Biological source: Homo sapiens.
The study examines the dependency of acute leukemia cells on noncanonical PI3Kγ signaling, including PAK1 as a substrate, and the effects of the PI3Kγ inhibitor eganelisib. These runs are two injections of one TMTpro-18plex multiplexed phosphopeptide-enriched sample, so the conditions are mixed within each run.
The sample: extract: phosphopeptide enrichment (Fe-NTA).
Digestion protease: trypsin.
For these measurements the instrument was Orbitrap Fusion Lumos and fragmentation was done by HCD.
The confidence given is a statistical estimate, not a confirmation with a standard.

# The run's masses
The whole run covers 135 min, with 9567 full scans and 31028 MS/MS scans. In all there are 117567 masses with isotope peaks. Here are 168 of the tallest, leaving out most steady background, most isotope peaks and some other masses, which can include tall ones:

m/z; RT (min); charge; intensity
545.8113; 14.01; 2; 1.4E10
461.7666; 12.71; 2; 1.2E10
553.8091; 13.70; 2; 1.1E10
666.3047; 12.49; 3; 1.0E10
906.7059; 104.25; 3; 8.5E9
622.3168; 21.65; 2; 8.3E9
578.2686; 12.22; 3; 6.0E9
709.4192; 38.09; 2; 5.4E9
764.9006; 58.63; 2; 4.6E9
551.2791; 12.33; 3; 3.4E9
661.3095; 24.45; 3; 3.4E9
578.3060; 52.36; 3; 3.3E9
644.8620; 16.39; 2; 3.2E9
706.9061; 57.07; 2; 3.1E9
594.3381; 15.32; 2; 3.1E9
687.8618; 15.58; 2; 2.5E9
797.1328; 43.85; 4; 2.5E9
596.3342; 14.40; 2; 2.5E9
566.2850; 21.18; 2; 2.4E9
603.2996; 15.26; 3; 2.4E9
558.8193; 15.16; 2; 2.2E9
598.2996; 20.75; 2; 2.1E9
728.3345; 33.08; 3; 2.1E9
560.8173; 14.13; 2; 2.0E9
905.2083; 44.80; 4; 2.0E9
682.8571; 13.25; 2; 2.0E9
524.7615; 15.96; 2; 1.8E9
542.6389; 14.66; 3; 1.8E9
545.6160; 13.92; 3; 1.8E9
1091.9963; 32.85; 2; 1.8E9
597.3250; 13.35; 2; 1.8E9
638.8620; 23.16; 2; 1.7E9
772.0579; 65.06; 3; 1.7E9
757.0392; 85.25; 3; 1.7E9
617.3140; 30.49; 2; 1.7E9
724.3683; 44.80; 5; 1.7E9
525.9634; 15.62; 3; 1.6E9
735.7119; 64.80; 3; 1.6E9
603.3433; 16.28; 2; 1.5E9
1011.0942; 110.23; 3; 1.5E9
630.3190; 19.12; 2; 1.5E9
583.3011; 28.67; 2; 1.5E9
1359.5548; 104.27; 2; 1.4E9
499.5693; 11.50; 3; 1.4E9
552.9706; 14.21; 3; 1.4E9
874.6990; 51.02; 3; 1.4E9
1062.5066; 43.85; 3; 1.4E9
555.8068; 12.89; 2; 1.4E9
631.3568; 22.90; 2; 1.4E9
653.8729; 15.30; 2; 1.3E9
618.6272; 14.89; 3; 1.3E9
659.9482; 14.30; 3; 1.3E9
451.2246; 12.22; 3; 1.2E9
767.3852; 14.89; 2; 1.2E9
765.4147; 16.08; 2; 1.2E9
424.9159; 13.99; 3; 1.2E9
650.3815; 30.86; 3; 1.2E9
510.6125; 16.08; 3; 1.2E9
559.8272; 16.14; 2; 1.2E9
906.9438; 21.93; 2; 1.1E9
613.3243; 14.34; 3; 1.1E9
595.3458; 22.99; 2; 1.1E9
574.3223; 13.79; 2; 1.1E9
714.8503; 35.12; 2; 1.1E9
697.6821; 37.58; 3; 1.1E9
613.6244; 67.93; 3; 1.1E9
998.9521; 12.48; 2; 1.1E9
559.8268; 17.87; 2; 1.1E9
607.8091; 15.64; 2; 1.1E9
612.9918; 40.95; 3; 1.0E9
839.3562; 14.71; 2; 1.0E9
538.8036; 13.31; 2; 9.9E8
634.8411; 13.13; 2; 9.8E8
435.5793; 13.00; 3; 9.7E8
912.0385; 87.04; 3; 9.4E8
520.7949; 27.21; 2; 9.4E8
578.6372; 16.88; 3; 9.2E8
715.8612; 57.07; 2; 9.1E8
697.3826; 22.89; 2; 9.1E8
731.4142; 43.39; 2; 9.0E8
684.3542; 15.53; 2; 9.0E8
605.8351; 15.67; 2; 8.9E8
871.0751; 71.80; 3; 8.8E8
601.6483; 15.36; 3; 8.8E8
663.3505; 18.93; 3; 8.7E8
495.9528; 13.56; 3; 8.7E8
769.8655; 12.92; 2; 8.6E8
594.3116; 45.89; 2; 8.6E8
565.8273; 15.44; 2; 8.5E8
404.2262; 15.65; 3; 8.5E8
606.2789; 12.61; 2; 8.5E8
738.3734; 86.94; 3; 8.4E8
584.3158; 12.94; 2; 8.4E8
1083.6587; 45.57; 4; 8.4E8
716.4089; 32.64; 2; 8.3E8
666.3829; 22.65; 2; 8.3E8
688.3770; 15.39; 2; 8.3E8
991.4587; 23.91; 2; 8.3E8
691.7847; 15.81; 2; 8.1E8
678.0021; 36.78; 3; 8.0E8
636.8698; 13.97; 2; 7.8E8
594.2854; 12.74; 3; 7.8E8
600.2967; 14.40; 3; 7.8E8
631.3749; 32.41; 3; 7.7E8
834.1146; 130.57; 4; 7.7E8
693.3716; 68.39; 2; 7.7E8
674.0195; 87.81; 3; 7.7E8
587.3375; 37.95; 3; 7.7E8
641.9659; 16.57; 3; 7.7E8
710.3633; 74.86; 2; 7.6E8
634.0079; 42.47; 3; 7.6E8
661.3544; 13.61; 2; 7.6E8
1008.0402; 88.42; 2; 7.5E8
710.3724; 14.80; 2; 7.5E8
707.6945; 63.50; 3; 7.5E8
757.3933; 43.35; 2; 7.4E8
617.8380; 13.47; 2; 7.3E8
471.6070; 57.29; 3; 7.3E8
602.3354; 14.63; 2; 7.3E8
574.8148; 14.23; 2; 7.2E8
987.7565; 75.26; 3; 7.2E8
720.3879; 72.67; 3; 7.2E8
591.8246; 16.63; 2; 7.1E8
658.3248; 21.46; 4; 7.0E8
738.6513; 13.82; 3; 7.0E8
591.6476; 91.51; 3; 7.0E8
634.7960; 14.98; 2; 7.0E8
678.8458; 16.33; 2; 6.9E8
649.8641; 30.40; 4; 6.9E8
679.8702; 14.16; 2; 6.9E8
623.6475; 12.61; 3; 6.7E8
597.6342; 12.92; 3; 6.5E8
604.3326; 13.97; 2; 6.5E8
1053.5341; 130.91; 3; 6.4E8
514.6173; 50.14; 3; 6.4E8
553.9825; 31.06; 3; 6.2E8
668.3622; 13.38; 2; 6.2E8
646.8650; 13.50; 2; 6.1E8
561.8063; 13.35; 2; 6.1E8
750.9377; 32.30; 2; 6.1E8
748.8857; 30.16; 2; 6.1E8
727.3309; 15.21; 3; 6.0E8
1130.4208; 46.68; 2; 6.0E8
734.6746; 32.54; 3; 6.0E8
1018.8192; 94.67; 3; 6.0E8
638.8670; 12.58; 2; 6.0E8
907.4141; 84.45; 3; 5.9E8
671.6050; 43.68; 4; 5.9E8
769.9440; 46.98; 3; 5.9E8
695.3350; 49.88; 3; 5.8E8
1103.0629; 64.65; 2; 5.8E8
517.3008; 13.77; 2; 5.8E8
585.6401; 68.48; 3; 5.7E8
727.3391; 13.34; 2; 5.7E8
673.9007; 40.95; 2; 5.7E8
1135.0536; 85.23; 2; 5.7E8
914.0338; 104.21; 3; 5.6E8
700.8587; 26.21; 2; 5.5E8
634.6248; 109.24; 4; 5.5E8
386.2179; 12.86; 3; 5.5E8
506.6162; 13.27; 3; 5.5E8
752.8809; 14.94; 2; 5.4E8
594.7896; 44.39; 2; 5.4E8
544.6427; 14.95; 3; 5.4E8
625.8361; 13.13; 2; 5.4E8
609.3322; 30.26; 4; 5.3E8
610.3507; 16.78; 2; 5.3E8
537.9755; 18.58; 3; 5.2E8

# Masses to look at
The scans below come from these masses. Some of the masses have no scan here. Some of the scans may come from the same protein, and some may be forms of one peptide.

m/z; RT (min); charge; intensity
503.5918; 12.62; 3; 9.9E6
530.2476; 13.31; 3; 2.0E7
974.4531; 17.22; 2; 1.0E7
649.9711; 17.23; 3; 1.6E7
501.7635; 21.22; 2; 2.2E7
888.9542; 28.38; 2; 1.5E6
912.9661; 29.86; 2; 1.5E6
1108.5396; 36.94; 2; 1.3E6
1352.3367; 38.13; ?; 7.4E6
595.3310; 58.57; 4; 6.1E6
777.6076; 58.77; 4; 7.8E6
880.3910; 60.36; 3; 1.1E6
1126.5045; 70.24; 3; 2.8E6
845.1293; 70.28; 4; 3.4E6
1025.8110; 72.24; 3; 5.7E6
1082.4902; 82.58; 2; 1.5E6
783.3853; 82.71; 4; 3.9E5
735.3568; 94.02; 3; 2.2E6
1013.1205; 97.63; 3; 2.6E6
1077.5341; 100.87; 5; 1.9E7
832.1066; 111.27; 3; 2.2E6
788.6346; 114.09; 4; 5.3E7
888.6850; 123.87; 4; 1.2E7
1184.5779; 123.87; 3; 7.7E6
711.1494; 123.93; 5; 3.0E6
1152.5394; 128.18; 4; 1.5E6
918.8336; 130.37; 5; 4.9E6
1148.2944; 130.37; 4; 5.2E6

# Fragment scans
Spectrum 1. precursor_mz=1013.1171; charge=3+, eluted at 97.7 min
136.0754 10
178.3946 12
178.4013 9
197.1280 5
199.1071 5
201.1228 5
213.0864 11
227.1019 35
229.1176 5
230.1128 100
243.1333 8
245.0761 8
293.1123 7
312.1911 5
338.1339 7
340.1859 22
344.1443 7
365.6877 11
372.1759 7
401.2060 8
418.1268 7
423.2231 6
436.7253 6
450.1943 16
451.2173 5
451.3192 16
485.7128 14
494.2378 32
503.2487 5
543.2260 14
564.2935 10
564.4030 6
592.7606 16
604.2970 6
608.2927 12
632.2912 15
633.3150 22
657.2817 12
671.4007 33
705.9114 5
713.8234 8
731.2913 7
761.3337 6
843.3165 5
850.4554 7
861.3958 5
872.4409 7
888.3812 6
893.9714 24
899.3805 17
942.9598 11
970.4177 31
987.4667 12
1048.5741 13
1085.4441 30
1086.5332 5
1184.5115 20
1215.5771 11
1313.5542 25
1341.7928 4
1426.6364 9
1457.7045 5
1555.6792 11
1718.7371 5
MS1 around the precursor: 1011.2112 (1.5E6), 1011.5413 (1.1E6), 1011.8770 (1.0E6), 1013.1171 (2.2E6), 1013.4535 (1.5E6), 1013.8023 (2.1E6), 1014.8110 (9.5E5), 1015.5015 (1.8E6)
Peak annotations: none
Sequences that fit: unknown

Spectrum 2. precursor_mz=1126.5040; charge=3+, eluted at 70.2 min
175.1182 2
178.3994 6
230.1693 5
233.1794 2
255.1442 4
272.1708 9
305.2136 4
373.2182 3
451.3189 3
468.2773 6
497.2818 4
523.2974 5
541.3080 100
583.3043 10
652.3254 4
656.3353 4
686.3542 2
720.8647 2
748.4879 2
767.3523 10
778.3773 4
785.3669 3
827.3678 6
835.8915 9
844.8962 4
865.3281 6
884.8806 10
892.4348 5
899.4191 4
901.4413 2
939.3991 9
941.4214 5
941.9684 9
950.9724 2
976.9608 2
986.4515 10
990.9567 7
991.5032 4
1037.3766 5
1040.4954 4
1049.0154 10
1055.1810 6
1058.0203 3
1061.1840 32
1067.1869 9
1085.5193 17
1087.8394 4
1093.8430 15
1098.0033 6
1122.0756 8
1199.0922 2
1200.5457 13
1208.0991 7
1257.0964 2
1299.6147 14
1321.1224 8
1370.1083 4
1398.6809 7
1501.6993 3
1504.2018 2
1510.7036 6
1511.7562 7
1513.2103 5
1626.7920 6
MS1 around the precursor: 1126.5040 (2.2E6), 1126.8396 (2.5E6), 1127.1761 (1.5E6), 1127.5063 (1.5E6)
Peak annotations: y1 175.12; y2 272.17; y3 373.22; y5 541.31; y6 656.34; y8 899.42; y9 986.45; y10 1085.52; y11 1200.55; y12 1299.61; y13 1398.68; y14 1511.76; y15 1626.79; y20++ 1257.10; b1 468.28; b2 583.30; b4 865.33; b6 1037.38; y2-NH3 255.14; y5-H2O 523.30; y18-H3PO4++ 1122.08; y20-H3PO4++ 1208.10; b3-H3PO4 652.33; b4-H3PO4 767.35; b6-H3PO4 939.40; b7-H3PO4++ 686.35; b9-H3PO4++ 827.37; b10-H3PO4++ 884.88; b11-H3PO4++ 941.42; b12-H3PO4++ 990.96; b13-H3PO4++ 1040.50; b14-H3PO4++ 1098.00; b19-H3PO4++ 1370.11; parent-H3PO4+++ 1093.84; whole tag 305.21
Sequences that fit:
#1 [+304.2071]-YDS[+79.9663]DGDK[+304.2071]S[+79.9663]DDLVVDVSNEDPATPR [confident]
Protein: Transducin-like enhancer protein 3 (TLE3, Q04726)

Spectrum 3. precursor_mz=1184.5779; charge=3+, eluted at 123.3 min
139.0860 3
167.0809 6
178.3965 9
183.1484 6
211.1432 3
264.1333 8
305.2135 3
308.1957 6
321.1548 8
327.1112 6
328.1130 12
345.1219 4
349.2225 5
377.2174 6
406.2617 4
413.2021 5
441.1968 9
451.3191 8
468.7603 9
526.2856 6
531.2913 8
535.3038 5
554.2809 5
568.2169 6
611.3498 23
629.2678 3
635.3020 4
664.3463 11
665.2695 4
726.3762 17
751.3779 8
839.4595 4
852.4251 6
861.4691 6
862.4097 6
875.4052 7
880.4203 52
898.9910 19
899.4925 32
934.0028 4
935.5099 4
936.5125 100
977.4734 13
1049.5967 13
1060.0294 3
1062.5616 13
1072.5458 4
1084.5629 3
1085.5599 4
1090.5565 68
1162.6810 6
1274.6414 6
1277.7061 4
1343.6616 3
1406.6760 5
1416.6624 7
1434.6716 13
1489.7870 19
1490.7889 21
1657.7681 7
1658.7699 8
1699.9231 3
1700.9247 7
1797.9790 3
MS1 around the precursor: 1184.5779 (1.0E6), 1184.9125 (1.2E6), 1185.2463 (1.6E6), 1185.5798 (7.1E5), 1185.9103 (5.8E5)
Peak annotations: y1 451.32; y2 611.35; y3 726.38; y4 839.46; y5 936.51; y5++ 468.76; y6 1049.60; y7 1162.68; y8 1277.71; y10 1489.79; y12 1699.92; y13++ 898.99; b1 406.26; b2 535.30; b3 664.35; b4 751.38; b5 880.42; b6 977.47; b7 1090.56; b9 1274.64; b10 1434.67; b5-H2O 862.41; b7-H2O 1072.55; b10-H2O 1416.66; b13-H3PO4 1657.77; a5 852.43; a7 1062.56; a10 1406.68; int. PL-CO 183.15; int. PL 211.14; int. PLP 308.20; int. PSC[+57.0215]-H2O 327.11; int. PDD 328.11; int. PSC[+57.0215] 345.12; int. LPDD 441.20; int. PDDLL 554.28; int. PGS[+79.9663]PPL 629.27; int. PPLPDD 635.30; whole tag 305.21; y13++ isotope 899.49; y10 isotope 1490.79; b13-H3PO4 isotope 1658.77
Sequences that fit:
#1 [+304.2071]-TEESEPLPSC[+57.0215]PGS[+79.9663]PPLPDDLLPLDC[+57.0215]K[+304.2071] [confident]
Protein: STAGA complex 65 subunit gamma (SUPT7L, O94864)

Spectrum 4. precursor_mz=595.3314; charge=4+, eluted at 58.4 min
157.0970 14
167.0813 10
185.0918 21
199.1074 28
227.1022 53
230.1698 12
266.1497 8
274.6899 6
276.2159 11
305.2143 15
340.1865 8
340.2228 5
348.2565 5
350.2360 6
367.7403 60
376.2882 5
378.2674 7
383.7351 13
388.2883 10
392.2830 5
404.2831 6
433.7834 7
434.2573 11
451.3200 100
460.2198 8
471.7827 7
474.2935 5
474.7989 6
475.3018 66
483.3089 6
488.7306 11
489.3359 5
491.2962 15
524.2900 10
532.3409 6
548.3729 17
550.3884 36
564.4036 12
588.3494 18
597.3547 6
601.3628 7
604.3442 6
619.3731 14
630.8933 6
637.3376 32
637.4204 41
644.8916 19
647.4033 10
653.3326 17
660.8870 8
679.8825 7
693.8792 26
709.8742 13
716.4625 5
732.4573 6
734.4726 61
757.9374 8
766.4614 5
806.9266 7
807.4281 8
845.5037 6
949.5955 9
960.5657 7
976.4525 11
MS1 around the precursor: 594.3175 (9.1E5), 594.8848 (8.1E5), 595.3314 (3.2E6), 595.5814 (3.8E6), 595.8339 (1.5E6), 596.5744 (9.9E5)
Peak annotations: none
Sequences that fit: unassigned

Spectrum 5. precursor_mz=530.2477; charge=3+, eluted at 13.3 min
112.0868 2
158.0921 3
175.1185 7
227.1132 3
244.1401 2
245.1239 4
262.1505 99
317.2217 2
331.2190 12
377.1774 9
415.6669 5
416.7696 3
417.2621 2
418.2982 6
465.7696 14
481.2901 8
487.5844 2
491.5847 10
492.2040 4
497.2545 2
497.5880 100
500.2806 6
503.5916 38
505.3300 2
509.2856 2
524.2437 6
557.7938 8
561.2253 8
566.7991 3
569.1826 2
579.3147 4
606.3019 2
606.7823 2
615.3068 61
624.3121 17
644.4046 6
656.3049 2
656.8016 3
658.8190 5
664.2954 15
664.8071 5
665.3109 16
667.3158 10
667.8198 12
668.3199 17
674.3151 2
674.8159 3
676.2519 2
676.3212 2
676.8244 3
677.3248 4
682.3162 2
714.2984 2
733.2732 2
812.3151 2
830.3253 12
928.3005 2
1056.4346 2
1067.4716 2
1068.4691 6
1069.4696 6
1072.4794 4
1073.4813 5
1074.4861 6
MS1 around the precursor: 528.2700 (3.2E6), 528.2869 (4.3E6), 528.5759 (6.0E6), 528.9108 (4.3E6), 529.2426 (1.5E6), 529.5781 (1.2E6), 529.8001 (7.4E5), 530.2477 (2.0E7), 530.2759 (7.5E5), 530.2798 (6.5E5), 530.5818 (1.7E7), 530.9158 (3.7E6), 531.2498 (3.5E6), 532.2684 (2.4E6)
Peak annotations: y1 175.12; y2 262.15; y3 377.18; y4 492.20; y8 928.30; b1 418.30; b2 505.33; b3++ 331.22; b6++ 465.77; b8++ 606.78; b9++ 664.30; y1-NH3 158.09; y2-H2O 244.14; y2-NH3 245.12; y5-H3PO4 561.23; y6-H3PO4 676.25; y7-H3PO4 733.27; y8-H3PO4 830.33; y8-H3PO4++ 415.67; b3-NH3 644.40; b7-H3PO4++ 500.28; b8-H3PO4++ 557.79; b9-H3PO4++ 615.31; b10-H3PO4++ 658.82; parent-H3PO4+++ 497.59; parent-H2O+++ 524.24; R-NH3 immonium 112.09
Sequences that fit:
#1 [+304.2071]-ISRPGDS[+79.9663]DDSR [confident]
Protein: Heterogeneous nuclear ribonucleoprotein L (HNRNPL, P14866)

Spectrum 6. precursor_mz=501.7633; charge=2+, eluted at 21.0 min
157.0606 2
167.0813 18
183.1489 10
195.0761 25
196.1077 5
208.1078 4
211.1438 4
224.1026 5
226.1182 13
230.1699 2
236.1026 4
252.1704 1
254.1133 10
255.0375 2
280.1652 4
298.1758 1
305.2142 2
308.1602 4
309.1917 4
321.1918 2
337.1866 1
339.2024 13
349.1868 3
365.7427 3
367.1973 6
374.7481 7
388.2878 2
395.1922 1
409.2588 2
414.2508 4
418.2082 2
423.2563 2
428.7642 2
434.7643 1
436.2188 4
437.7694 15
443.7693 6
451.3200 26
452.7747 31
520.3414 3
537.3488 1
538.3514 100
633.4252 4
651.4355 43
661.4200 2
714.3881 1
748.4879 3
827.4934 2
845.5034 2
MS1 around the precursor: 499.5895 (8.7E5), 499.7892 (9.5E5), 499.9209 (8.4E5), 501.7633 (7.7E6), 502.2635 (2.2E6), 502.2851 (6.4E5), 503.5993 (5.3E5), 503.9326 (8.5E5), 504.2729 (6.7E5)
Peak annotations: none
Sequences that fit: unassigned

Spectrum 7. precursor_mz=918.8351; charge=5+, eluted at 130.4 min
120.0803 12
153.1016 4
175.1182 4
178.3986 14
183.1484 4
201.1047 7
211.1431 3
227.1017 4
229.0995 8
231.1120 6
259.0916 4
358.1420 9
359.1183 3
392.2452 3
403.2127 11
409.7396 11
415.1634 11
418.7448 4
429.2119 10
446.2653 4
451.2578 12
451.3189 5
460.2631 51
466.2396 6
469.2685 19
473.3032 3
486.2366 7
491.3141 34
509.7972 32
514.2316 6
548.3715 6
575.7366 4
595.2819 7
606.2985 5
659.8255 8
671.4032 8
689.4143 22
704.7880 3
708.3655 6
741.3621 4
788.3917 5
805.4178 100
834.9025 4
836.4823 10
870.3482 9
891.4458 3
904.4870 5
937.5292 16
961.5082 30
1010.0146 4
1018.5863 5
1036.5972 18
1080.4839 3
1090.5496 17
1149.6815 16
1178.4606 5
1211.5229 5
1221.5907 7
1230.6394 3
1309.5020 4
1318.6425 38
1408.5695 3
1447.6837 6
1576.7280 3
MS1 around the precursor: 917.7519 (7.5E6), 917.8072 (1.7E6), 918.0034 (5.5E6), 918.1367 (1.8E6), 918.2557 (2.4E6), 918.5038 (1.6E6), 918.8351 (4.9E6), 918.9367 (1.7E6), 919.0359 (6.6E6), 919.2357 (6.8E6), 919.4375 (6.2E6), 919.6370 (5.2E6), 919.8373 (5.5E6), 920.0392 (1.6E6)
Peak annotations: y1 175.12; y3 466.24; y4 595.28; y5 708.37; y6 805.42; y6++ 403.21; y7 904.49; y8 961.51; y9 1090.55; y10 1221.59; y11 1318.64; y11++ 659.83; y12 1447.68; y13 1576.73; b1 392.25; b2 491.31; b4 689.41; b5 836.48; b6 937.53; b7 1036.60; b8 1149.68; y6-NH3 788.39; b2-H2O 473.30; b4-H2O 671.40; b7-H2O 1018.59; b16-H3PO4++ 1010.01; int. IP-CO 183.15; int. PM-CO 201.10; int. IP 211.14; int. PE 227.10; int. PM 229.10; int. EE 259.09; int. EPM 358.14; int. DNE 359.12; int. PMEG 415.16; int. PMEGV 514.23; F immonium 120.08
Sequences that fit:
#1 [+304.2071]-SVPTFTVIPEGPRS[+79.9663]PS[+79.9663]PLMVVDNEEEPMEGVPLEQYR [confident]
Protein: INO80 complex subunit B (INO80B, Q9C086)

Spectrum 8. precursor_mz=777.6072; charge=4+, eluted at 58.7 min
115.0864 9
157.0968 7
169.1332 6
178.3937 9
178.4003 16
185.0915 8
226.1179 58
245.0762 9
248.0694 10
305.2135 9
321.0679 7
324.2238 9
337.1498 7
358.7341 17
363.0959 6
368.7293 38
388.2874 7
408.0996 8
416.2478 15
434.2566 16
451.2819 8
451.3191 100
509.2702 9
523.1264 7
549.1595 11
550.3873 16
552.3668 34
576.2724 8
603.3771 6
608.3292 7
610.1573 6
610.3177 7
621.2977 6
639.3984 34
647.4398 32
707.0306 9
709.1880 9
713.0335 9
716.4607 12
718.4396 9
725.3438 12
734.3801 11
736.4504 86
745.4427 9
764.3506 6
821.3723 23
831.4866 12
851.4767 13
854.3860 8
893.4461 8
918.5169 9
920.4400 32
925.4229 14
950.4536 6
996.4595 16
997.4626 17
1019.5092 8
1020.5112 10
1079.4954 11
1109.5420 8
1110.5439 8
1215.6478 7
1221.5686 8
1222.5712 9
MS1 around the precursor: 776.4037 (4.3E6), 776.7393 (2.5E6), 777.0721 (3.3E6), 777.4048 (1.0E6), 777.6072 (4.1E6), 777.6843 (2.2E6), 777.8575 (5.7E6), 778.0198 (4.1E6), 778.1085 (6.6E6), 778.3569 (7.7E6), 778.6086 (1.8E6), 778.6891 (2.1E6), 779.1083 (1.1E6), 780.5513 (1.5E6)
Peak annotations: y1 451.32; y2 552.37; y3 639.40; y4 736.45; y4++ 368.73; y5 851.48; y4-H2O 718.44; y7-NH3 1020.51; int. C[+57.0215]SD 363.10; int. SC[+57.0215]C[+57.0215] 408.10; int. PPSGGL 509.27; int. C[+57.0215]C[+57.0215]SD 523.13; whole tag 305.21
Sequences that fit:
#1 [+42.0106]-AEPQPPSGGLTDEAALSC[+57.0215]C[+57.0215]SDADPSTK[+304.2071] [tentative]
Protein: Lactoylglutathione lyase (GLO1, Q04760), if the peptide is right

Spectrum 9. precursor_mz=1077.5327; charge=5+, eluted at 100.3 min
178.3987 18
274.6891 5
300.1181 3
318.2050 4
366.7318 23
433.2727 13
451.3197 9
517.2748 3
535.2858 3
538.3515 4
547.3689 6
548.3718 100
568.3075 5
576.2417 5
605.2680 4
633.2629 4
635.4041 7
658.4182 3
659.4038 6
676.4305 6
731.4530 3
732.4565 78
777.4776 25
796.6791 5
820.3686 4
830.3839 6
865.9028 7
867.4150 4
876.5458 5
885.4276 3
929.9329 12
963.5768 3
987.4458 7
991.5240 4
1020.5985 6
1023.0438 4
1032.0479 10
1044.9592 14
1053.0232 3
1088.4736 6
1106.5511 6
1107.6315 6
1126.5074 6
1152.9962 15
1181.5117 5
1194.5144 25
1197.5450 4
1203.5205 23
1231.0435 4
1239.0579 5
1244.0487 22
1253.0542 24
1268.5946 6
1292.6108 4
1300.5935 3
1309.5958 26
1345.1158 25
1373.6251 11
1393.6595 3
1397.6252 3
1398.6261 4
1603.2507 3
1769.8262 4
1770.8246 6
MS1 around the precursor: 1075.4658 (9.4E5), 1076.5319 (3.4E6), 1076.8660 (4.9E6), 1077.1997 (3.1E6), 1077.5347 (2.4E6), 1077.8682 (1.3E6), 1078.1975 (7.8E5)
Peak annotations: none
Sequences that fit: unassigned

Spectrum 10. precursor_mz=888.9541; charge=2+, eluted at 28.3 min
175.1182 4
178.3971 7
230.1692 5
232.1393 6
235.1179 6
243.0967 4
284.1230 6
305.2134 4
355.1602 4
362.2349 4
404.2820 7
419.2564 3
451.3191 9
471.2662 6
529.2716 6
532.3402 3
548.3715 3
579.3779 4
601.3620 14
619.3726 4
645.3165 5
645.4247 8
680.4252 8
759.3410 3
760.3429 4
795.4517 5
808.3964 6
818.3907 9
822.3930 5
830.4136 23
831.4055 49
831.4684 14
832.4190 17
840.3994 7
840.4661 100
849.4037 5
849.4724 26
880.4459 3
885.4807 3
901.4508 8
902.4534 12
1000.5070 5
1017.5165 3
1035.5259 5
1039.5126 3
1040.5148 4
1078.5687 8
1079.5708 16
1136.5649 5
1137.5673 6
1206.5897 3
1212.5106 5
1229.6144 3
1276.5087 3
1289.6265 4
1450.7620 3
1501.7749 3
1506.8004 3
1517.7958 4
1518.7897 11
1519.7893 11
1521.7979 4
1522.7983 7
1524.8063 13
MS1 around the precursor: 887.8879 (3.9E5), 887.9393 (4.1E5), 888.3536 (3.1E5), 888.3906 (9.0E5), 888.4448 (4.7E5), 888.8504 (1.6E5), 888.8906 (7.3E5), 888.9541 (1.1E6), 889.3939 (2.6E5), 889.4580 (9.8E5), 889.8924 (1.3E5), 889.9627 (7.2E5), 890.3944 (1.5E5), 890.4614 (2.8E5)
Peak annotations: none
Sequences that fit: none found

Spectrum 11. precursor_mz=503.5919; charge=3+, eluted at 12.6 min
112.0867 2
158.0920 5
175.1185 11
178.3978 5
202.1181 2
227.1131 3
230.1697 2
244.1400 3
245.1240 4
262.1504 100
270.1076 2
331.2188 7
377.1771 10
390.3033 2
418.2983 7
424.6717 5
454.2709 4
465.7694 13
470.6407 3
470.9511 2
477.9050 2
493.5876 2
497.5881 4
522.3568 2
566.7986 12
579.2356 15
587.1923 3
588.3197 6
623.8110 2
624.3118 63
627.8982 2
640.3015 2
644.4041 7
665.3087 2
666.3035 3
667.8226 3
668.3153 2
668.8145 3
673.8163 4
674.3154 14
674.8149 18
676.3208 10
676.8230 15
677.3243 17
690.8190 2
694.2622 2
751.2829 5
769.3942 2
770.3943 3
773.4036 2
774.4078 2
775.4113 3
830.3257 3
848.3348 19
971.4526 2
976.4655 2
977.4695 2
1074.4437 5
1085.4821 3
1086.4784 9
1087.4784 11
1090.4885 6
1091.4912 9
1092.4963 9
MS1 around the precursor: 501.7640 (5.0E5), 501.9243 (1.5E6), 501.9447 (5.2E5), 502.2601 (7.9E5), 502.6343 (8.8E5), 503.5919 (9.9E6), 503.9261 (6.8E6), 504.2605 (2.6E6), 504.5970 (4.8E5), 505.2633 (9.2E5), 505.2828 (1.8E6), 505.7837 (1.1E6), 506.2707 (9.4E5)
Against scan 5, the neutral mass is about 79.97 Da lighter. The peaks in common include scan 5's b1, b3++, b6++, y1, y2 and y3. Shifted by that mass, divided by the ion's charge: that scan's b8++ to 566.80, b9++ to 624.31, y8 to 848.33.
Peak annotations: y1 175.12; y2 262.15; y3 377.18; y5 579.24; y6 694.26; y7 751.28; y8 848.33; y8++ 424.67; b1 418.30; b3++ 331.22; b6++ 465.77; b8++ 566.80; b9++ 624.31; b10++ 667.82; y1-NH3 158.09; y2-H2O 244.14; y2-NH3 245.12; y8-H2O 830.33; y10-NH3 1074.44; b3-NH3 644.40; a1 390.30; parent-H2O+++ 497.59; int. PGD 270.11; int. PGDSDD 587.19; R-NH3 immonium 112.09
Sequences that fit:
#1 [+304.2071]-ISRPGDSDDSR [confident]
Protein: Heterogeneous nuclear ribonucleoprotein L (HNRNPL, P14866)

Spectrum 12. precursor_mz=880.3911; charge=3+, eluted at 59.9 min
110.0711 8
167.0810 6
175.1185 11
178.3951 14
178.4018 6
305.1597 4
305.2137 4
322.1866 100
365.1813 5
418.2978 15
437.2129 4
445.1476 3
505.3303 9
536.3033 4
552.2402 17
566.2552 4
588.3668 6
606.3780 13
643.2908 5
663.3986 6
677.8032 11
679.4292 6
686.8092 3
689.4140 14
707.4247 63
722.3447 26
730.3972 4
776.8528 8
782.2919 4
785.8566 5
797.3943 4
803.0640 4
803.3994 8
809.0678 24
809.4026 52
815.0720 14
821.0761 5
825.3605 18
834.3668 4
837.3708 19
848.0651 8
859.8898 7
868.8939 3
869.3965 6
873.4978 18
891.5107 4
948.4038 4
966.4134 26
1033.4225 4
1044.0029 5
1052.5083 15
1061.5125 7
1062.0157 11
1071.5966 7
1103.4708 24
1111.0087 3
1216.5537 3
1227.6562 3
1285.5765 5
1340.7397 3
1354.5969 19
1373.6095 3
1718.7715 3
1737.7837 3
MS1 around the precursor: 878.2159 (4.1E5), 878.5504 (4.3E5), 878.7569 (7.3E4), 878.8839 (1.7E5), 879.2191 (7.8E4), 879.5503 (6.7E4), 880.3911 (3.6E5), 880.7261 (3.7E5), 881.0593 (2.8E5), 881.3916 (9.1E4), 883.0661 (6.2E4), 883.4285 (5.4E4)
Peak annotations: y1 175.12; y2 322.19; y3 437.21; y4 566.26; y6 722.34; y7 837.37; y8 966.41; y9 1103.47; y9++ 552.24; y10 1216.55; b1 418.30; b2 505.33; b3 606.38; b4 707.42; y2-NH3 305.16; y8-H2O 948.40; y11-H3PO4 1285.58; y11-H3PO4++ 643.29; y12-H3PO4++ 686.81; y14-H3PO4++ 785.86; b3-H2O 588.37; b4-H2O 689.41; b6-H3PO4 873.50; b8-H3PO4 1071.60; a4 679.43; H immonium 110.07; whole tag 305.21
Sequences that fit:
#1 [+304.2071]-LSTTPS[+79.9663]PTSS[+79.9663]LHEDGVEDFR [leaning]
#2 [+304.2071]-LSTTPSPT[+79.9663]SS[+79.9663]LHEDGVEDFR [doubtful]
Protein: TOX high mobility group box family member 4 (TOX4, O94842)

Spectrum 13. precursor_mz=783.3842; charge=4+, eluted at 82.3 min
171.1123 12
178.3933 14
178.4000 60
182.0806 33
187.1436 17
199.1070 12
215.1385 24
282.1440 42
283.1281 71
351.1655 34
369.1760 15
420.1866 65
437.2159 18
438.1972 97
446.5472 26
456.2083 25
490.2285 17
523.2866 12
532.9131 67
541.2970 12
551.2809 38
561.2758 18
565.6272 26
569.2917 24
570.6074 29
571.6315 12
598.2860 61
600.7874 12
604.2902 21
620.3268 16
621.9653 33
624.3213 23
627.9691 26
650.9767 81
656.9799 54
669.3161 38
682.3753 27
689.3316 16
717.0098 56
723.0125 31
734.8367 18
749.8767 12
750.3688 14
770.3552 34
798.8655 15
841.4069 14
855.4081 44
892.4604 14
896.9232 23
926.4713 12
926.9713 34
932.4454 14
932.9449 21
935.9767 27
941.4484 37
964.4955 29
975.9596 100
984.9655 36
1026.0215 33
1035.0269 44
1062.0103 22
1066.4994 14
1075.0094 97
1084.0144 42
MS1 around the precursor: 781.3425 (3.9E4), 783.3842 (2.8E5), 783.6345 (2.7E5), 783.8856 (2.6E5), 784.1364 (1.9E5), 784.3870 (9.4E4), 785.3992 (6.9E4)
Peak annotations: y1 182.08; y2 283.13; y9 964.50; b8++ 600.79; b9++ 669.32; b9+++ 446.55; b10++ 734.84; b10+++ 490.23; b11++ 770.36; b12++ 798.87; b12+++ 532.91; b13++ 855.41; b13+++ 570.61; b14+++ 604.29; b15++ 941.45; b15+++ 627.97; b16++ 984.97; b16+++ 656.98; b17+++ 689.33; b18++ 1084.01; b18+++ 723.01; b9-H3PO4++ 620.33; b12-H3PO4++ 749.88; b14-H2O++ 896.92; b15-H3PO4++ 892.46; b15-H2O++ 932.45; b15-NH3++ 932.94; b16-H3PO4++ 935.98; b16-H2O++ 975.96; b18-H3PO4++ 1035.03; b18-H2O++ 1075.01; int. GL 171.11; int. LT-CO 187.14; int. PT 199.11; int. LT 215.14; int. PPS 282.14; int. PPSS 369.18; int. PPSSS 456.21; int. PPSSSI 569.29
Sequences that fit:
#1 [+304.2071]-RSNSS[+79.9663]GNLHMAGLTASPTPPSSSIITY [tentative]
#2 [+304.2071]-RSNS[+79.9663]SGNLHMAGLTASPTPPSSSIITY [tentative]
#3 [+304.2071]-RS[+79.9663]NSSGNLHMAGLTASPTPPSSSIITY [doubtful]
Protein: Serine/threonine-protein kinase tousled-like 1 (TLK1, Q9UKI8)

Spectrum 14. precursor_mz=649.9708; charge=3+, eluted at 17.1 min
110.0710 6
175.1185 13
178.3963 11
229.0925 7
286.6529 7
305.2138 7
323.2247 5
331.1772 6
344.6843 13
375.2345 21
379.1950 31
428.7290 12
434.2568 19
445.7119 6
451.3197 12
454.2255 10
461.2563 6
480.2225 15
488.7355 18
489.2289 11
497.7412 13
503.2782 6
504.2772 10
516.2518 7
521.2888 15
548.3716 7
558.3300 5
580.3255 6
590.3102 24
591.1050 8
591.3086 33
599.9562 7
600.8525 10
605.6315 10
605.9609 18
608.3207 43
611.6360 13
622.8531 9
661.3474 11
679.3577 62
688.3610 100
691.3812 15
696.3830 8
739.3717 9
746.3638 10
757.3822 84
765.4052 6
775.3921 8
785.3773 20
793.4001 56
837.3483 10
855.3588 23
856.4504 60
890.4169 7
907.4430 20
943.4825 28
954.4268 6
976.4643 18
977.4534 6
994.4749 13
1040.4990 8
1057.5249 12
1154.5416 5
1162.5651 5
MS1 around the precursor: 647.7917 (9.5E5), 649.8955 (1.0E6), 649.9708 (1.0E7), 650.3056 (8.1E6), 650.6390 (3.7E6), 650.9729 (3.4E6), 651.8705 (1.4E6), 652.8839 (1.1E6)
Peak annotations: y1 175.12; y3 375.23; y4 504.28; y5 591.31; y6 688.36; y6++ 344.68; y7 855.36; y8 954.43; b1 434.26; b2 521.29; b3 608.32; b4 679.36; b5 793.40; b6 907.44; b7 994.47; y7-H3PO4 757.38; y7-H2O 837.35; y7-H3PO4++ 379.20; y8-H3PO4 856.45; y8-H3PO4++ 428.73; y9-H3PO4 943.48; y10-H3PO4 1057.52; b2-H2O 503.28; b3-H2O 590.31; b4-H2O 661.35; b5-H2O 775.39; b6-NH3 890.42; b7-H2O 976.46; b7-NH3 977.45; b9-H3PO4 1162.57; a3 580.33; a5 765.41; int. NN 229.09; whole tag 305.21
Sequences that fit:
#1 [+304.2071]-ESSANNSVS[+79.9663]PSESLR [confident]
Protein: Transducin-like enhancer protein 3 (TLE3, Q04726)

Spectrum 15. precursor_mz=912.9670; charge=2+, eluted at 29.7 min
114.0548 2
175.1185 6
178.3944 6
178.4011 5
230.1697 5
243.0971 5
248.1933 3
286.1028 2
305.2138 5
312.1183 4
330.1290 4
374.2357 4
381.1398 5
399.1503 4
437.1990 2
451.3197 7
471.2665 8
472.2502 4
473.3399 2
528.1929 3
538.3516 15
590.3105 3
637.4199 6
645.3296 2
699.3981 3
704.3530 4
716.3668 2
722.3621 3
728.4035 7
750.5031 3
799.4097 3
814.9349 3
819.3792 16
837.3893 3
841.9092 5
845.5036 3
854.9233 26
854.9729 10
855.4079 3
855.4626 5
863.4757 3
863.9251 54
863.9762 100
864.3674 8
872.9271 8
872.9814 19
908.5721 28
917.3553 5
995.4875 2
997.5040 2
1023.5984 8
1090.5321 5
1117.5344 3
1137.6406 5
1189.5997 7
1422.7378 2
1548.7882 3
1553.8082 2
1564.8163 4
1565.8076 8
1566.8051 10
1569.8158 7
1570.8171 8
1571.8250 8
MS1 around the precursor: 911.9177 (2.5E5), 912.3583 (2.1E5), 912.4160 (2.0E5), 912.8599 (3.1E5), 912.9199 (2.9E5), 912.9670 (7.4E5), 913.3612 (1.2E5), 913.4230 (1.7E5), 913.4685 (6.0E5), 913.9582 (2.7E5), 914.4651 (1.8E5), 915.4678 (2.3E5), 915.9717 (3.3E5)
Peak annotations: y1 451.32; y2 538.35; y3 637.42; y4 750.50; y6 908.57; y7 1023.60; y8 1137.64; b5 917.36; b3-H3PO4 590.31; b4-H3PO4 704.35; b5-H3PO4 819.38; b8-H3PO4 1090.53; b9-H3PO4 1189.60; parent-H3PO4++ 863.98; whole tag 305.21
Sequences that fit:
#1 [+304.2071]-S[+79.9663]SENN[+0.9840]GTLVSK[+304.2071] [fairly confident]
Protein: Lysine-specific demethylase 3A (KDM3A, Q9Y4C1)

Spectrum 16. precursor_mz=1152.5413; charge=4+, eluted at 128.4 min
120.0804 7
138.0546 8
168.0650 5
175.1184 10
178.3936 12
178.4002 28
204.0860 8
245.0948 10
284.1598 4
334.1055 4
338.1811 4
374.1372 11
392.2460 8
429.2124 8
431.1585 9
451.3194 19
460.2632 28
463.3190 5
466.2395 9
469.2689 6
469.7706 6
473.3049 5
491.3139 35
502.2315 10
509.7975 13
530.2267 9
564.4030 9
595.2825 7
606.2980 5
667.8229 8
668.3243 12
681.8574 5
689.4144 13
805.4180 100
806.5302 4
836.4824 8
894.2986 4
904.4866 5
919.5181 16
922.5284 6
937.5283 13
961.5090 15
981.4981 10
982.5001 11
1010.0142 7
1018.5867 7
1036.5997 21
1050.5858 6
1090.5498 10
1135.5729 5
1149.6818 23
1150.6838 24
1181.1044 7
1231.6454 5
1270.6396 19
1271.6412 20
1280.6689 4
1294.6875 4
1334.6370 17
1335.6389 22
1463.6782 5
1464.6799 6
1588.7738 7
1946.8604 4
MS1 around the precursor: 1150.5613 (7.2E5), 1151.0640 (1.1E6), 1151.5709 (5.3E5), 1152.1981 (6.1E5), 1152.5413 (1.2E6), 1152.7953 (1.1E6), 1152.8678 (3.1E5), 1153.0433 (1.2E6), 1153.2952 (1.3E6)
Peak annotations: y1 175.12; y2 338.18; y3 466.24; y4 595.28; y6 805.42; y7 904.49; y8 961.51; y9 1090.55; y11 1334.64; y11++ 667.82; y12 1463.68; b1 392.25; b2 491.31; b4 689.41; b5 836.48; b6 937.53; b7 1036.60; b8 1149.68; y11-CH4SO 1270.64; b2-H2O 473.30; b6-H2O 919.52; b7-H2O 1018.59; b16-H3PO4++ 1010.01; a2 463.32; int. PM[+15.9949] 245.09; int. M[+15.9949]EG 334.11; int. EPM[+15.9949] 374.14; int. PM[+15.9949]EG 431.16; int. PM[+15.9949]EGV 530.23; F immonium 120.08; y11++ isotope 668.32; b8 isotope 1150.68; y11-CH4SO isotope 1271.64; y11 isotope 1335.64; y12 isotope 1464.68
Sequences that fit:
#1 [+304.2071]-SVPTFTVIPEGPRS[+79.9663]PS[+79.9663]PLMVVDNEEEPM[+15.9949]EGVPLEQYR with an M+1 precursor [leaning]
#2 [+304.2071]-SVPTFTVIPEGPRS[+79.9663]PS[+79.9663]PLMVVDN[+0.9840]EEEPM[+15.9949]EGVPLEQYR [doubtful]
Protein: INO80 complex subunit B (INO80B, Q9C086)

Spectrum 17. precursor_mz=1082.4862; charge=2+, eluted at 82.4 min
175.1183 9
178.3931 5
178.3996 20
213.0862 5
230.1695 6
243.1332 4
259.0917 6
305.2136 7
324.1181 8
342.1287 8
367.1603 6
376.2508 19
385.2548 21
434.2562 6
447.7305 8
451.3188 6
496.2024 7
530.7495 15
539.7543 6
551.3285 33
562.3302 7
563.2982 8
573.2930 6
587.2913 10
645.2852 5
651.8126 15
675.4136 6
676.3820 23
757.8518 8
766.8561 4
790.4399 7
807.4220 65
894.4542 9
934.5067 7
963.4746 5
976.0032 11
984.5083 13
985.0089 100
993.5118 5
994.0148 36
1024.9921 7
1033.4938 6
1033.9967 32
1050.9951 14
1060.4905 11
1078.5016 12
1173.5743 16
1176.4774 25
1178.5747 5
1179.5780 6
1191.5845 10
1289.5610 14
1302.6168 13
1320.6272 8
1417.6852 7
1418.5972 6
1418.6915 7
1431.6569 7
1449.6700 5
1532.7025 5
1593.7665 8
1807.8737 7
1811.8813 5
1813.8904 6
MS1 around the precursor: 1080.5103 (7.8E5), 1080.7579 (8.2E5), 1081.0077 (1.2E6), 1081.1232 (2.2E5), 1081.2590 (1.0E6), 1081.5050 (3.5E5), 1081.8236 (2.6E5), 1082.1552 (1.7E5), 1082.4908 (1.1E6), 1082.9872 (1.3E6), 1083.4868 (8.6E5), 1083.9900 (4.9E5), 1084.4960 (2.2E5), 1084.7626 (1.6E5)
Peak annotations: y1 175.12; y3 385.25; b1 376.25; b2 562.33; b3 675.41; b4 790.44; y5-H3PO4 551.33; b10-H3PO4 1417.69; parent-H3PO4++ 1033.49; whole tag 305.21; b10-H3PO4 isotope 1418.69
Sequences that fit:
#1 [+304.2071]-AWLDEDSNLS[+79.9663]PS[+79.9663]PLR [tentative]
#2 [+304.2071]-AWLDEDS[+79.9663]NLSPS[+79.9663]PLR [doubtful]
Protein: INO80 complex subunit B (INO80B, Q9C086)

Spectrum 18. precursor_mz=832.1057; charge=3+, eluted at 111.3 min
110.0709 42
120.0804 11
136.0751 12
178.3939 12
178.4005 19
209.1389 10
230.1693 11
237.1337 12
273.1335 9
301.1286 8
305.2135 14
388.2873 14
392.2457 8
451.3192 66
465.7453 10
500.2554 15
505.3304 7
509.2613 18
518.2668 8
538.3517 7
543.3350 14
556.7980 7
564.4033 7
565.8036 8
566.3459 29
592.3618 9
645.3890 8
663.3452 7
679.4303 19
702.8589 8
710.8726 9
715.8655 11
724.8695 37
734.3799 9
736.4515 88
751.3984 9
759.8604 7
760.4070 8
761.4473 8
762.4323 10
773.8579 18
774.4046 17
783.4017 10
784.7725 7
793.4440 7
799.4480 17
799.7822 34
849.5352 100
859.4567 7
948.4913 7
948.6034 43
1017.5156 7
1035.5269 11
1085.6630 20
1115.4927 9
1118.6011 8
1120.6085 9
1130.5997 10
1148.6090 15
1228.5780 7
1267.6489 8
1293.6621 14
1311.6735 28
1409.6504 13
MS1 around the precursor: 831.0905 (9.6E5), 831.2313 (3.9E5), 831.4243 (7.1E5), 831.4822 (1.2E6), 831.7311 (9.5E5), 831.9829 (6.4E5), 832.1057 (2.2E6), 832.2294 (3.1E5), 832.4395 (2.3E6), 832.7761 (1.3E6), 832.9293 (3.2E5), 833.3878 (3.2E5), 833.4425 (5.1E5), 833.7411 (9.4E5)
Peak annotations: y1 451.32; y2 566.35; y3 679.43; y4 736.45; y5 849.54; y6 948.60; y7 1085.66; y7++ 543.34; b1 392.25; b2 505.33; b3 592.36; b10 1409.65; b11++ 773.86; b5-H3PO4 762.43; b7-H3PO4 948.49; b8-H3PO4 1035.53; b8-H2O 1115.49; b9-H3PO4 1148.61; b9-H2O 1228.58; b10-H3PO4 1311.67; b11-H3PO4++ 724.87; b12-H3PO4++ 774.40; b14-H3PO4++ 859.46; parent-H3PO4+++ 799.45; int. HV-CO 209.14; int. HV 237.13; int. YH-CO 273.13; int. YH 301.13; H immonium 110.07; Y immonium 136.08; whole tag 305.21; parent-H3PO4+++ isotope 799.78
Sequences that fit:
#1 [+304.2071]-SLSTS[+79.9663]GESLYHVLGLDK[+304.2071] [tentative]
#2 [+304.2071]-SLST[+79.9663]SGESLYHVLGLDK[+304.2071] [tentative]
Protein: DnaJ homolog subfamily C member 5 (DNAJC5, Q9H3Z4)

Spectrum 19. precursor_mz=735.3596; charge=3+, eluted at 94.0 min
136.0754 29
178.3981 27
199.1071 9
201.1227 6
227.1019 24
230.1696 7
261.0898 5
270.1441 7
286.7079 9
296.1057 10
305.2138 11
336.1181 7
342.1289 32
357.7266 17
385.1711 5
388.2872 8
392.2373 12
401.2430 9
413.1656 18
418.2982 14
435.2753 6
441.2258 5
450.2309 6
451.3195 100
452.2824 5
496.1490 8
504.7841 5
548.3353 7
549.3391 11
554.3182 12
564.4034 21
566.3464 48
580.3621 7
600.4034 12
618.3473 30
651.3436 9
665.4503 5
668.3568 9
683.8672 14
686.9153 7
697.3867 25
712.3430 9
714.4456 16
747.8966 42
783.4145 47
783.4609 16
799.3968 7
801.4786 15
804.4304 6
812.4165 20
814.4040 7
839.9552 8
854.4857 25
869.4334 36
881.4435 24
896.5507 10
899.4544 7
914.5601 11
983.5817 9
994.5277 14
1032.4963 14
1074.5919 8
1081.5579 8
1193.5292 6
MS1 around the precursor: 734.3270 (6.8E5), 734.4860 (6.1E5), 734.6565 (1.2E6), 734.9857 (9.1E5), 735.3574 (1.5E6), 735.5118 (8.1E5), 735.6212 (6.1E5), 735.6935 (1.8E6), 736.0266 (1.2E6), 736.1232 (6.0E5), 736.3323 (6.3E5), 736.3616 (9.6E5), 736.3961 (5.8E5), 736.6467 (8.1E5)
Peak annotations: y1 451.32; y2 566.35; y3 697.39; y5 869.43; y6 1032.50; b1 418.30; b4 812.42; b5 899.45; y2-H2O 548.34; b3-H3PO4 600.40; b4-H3PO4 714.45; b5-H3PO4 801.48; b5-H2O 881.44; b6-H3PO4 914.56; b6-H2O 994.53; b7-H3PO4 1074.59; int. SL 201.12; int. YGD 336.12; int. C[+57.0215]YGD 496.15; Y immonium 136.08; whole tag 305.21
Sequences that fit:
#1 [+304.2071]-IS[+79.9663]LNSLC[+57.0215]YGDMDK[+304.2071] [confident]
Protein: Copine-3 (CPNE3, O75131)

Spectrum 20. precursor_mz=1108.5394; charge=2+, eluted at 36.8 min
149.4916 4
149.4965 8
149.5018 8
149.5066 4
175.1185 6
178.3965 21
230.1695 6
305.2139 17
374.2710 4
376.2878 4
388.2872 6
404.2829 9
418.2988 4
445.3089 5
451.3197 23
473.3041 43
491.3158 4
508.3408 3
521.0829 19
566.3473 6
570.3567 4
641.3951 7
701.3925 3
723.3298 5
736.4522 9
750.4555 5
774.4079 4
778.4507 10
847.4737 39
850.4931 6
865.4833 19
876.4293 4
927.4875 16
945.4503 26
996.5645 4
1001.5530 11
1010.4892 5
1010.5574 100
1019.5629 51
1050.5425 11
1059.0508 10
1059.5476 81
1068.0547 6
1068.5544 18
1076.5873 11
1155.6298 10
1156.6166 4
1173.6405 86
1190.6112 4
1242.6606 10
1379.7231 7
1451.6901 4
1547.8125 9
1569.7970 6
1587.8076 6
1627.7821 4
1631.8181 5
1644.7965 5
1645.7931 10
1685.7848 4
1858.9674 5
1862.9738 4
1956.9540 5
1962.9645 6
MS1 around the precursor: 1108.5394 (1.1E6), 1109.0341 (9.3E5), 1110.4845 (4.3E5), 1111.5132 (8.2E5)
Peak annotations: y1 451.32; y2 566.35; y4 736.45; y5 850.49; y7 1076.59; y8 1173.64; y12 1645.79; b1 404.28; b5 876.43; y8-H2O 1155.63; y8-NH3 1156.62; y9-H3PO4 1242.66; y10-H3PO4 1379.72; y12-H3PO4 1547.81; y12-H2O 1627.78; y12-H3PO4++ 774.41; b2-H3PO4 473.30; b3-H3PO4 570.36; b4-H3PO4 641.40; b5-H3PO4 778.45; b6-H3PO4 945.45; a1 376.29; parent-H3PO4++ 1059.55; whole tag 305.21
Sequences that fit:
#1 [+304.2071]-VS[+79.9663]PAHS[+79.9663]PPENGLDK[+304.2071] [confident]
Protein: Transducin-like enhancer protein 3 (TLE3, Q04726)

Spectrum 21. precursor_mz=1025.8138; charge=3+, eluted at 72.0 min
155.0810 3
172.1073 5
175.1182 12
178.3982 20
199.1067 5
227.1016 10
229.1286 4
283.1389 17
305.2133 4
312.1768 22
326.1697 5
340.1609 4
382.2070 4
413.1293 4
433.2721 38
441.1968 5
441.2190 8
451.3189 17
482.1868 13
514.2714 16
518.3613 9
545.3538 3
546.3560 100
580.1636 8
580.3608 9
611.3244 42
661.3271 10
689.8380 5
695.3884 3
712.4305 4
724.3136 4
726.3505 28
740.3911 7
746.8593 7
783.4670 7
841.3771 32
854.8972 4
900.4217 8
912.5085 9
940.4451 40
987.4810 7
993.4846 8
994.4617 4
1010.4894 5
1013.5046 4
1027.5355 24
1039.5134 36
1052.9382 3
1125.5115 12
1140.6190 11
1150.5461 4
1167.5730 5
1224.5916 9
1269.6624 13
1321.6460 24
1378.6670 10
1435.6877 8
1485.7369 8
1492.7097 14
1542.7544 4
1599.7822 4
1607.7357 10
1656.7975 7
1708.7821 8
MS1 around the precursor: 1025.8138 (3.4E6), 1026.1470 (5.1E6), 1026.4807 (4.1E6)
Peak annotations: y1 175.12; y2 312.18; y3 441.22; y5 611.32; y6 726.35; y7 841.38; y8 940.45; y9 1039.51; y10 1167.57; y11 1224.59; y12 1321.65; y12++ 661.33; y13 1378.67; y13++ 689.84; y14 1435.69; y15 1492.71; y15++ 746.86; y16 1607.74; y17 1708.78; y17++ 854.90; b1 433.27; b2 546.36; b6 1010.49; b7 1125.51; y10-NH3 1150.55; b4-H3PO4 712.43; b5-H3PO4 783.47; b6-H3PO4 912.51; b7-H3PO4 1027.54; b8-H3PO4 1140.62; b9-H3PO4 1269.66; b11-H3PO4 1485.74; b12-H3PO4 1542.75; b13-H3PO4 1599.78; b14-H3PO4 1656.80; a2 518.36; int. GP 155.08; int. PGQ 283.14; int. GPGQ 340.16; int. PGQV 382.21; int. PS[+79.9663]AED 580.16; whole tag 305.21
Sequences that fit:
#1 [+304.2071]-QIPS[+79.9663]AEDLETDGGGPGQVVDDGLEHR [confident]
Protein: Histone deacetylase 7 (HDAC7, Q8WUI4)

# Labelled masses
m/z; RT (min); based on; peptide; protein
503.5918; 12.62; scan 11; [+304.2071]-ISRPGDSDDSR; HNRNPL
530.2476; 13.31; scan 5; [+304.2071]-ISRPGDS[+79.9663]DDSR; HNRNPL
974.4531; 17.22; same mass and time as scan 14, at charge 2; [+304.2071]-ESSANNSVS[+79.9663]PSESLR; TLE3
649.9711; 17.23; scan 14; [+304.2071]-ESSANNSVS[+79.9663]PSESLR; TLE3
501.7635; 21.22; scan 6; not assigned; -
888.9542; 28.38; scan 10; not assigned; -
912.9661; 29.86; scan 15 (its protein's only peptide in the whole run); [+304.2071]-S[+79.9663]SENN[+0.9840]GTLVSK[+304.2071]; KDM3A (rests on one peptide)
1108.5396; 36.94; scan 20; [+304.2071]-VS[+79.9663]PAHS[+79.9663]PPENGLDK[+304.2071]; TLE3
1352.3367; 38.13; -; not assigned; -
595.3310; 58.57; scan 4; not assigned; -
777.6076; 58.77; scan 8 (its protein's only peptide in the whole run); [+42.0106]-AEPQPPSGGLTDEAALSC[+57.0215]C[+57.0215]SDADPSTK[+304.2071] (uncertain); GLO1, if the peptide is right (rests on one peptide)
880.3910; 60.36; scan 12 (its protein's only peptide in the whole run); [+304.2071]-LSTTPS[+79.9663]PTSS[+79.9663]LHEDGVEDFR (site uncertain); TOX4 (rests on one peptide)
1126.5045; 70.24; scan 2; [+304.2071]-YDS[+79.9663]DGDK[+304.2071]S[+79.9663]DDLVVDVSNEDPATPR; TLE3
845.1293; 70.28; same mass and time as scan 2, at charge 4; [+304.2071]-YDS[+79.9663]DGDK[+304.2071]S[+79.9663]DDLVVDVSNEDPATPR; TLE3
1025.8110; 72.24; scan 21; [+304.2071]-QIPS[+79.9663]AEDLETDGGGPGQVVDDGLEHR; HDAC7
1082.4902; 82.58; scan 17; [+304.2071]-AWLDEDSNLS[+79.9663]PS[+79.9663]PLR (site uncertain); INO80B
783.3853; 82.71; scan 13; [+304.2071]-RSNSS[+79.9663]GNLHMAGLTASPTPPSSSIITY (site uncertain); TLK1
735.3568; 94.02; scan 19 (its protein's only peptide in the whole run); [+304.2071]-IS[+79.9663]LNSLC[+57.0215]YGDMDK[+304.2071]; CPNE3 (rests on one peptide)
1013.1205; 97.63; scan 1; not assigned; -
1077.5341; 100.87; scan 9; not assigned; -
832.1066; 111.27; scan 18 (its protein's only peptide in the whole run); [+304.2071]-SLSTS[+79.9663]GESLYHVLGLDK[+304.2071] (site uncertain); DNAJC5 (rests on one peptide)
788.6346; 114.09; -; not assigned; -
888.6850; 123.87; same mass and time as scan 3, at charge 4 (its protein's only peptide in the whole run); [+304.2071]-TEESEPLPSC[+57.0215]PGS[+79.9663]PPLPDDLLPLDC[+57.0215]K[+304.2071]; SUPT7L (rests on one peptide)
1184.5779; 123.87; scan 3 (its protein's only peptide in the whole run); [+304.2071]-TEESEPLPSC[+57.0215]PGS[+79.9663]PPLPDDLLPLDC[+57.0215]K[+304.2071]; SUPT7L (rests on one peptide)
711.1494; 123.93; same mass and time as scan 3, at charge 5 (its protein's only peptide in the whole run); [+304.2071]-TEESEPLPSC[+57.0215]PGS[+79.9663]PPLPDDLLPLDC[+57.0215]K[+304.2071]; SUPT7L (rests on one peptide)
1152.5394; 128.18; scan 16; [+304.2071]-SVPTFTVIPEGPRS[+79.9663]PS[+79.9663]PLMVVDNEEEPM[+15.9949]EGVPLEQYR with an M+1 precursor (uncertain); INO80B
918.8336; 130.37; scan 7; [+304.2071]-SVPTFTVIPEGPRS[+79.9663]PS[+79.9663]PLMVVDNEEEPMEGVPLEQYR; INO80B
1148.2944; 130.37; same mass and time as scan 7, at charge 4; [+304.2071]-SVPTFTVIPEGPRS[+79.9663]PS[+79.9663]PLMVVDNEEEPMEGVPLEQYR; INO80B

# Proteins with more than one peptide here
- Scans 2, 14 and 20: 3 peptides of Transducin-like enhancer protein 3 (TLE3, Q04726). These scans cover residues 195-209 and 238-275 of its 772 residues.
- Scans 7, 16 and 17: 2 peptides of INO80 complex subunit B (INO80B, Q9C086). These scans cover residues 84-135 of its 356 residues.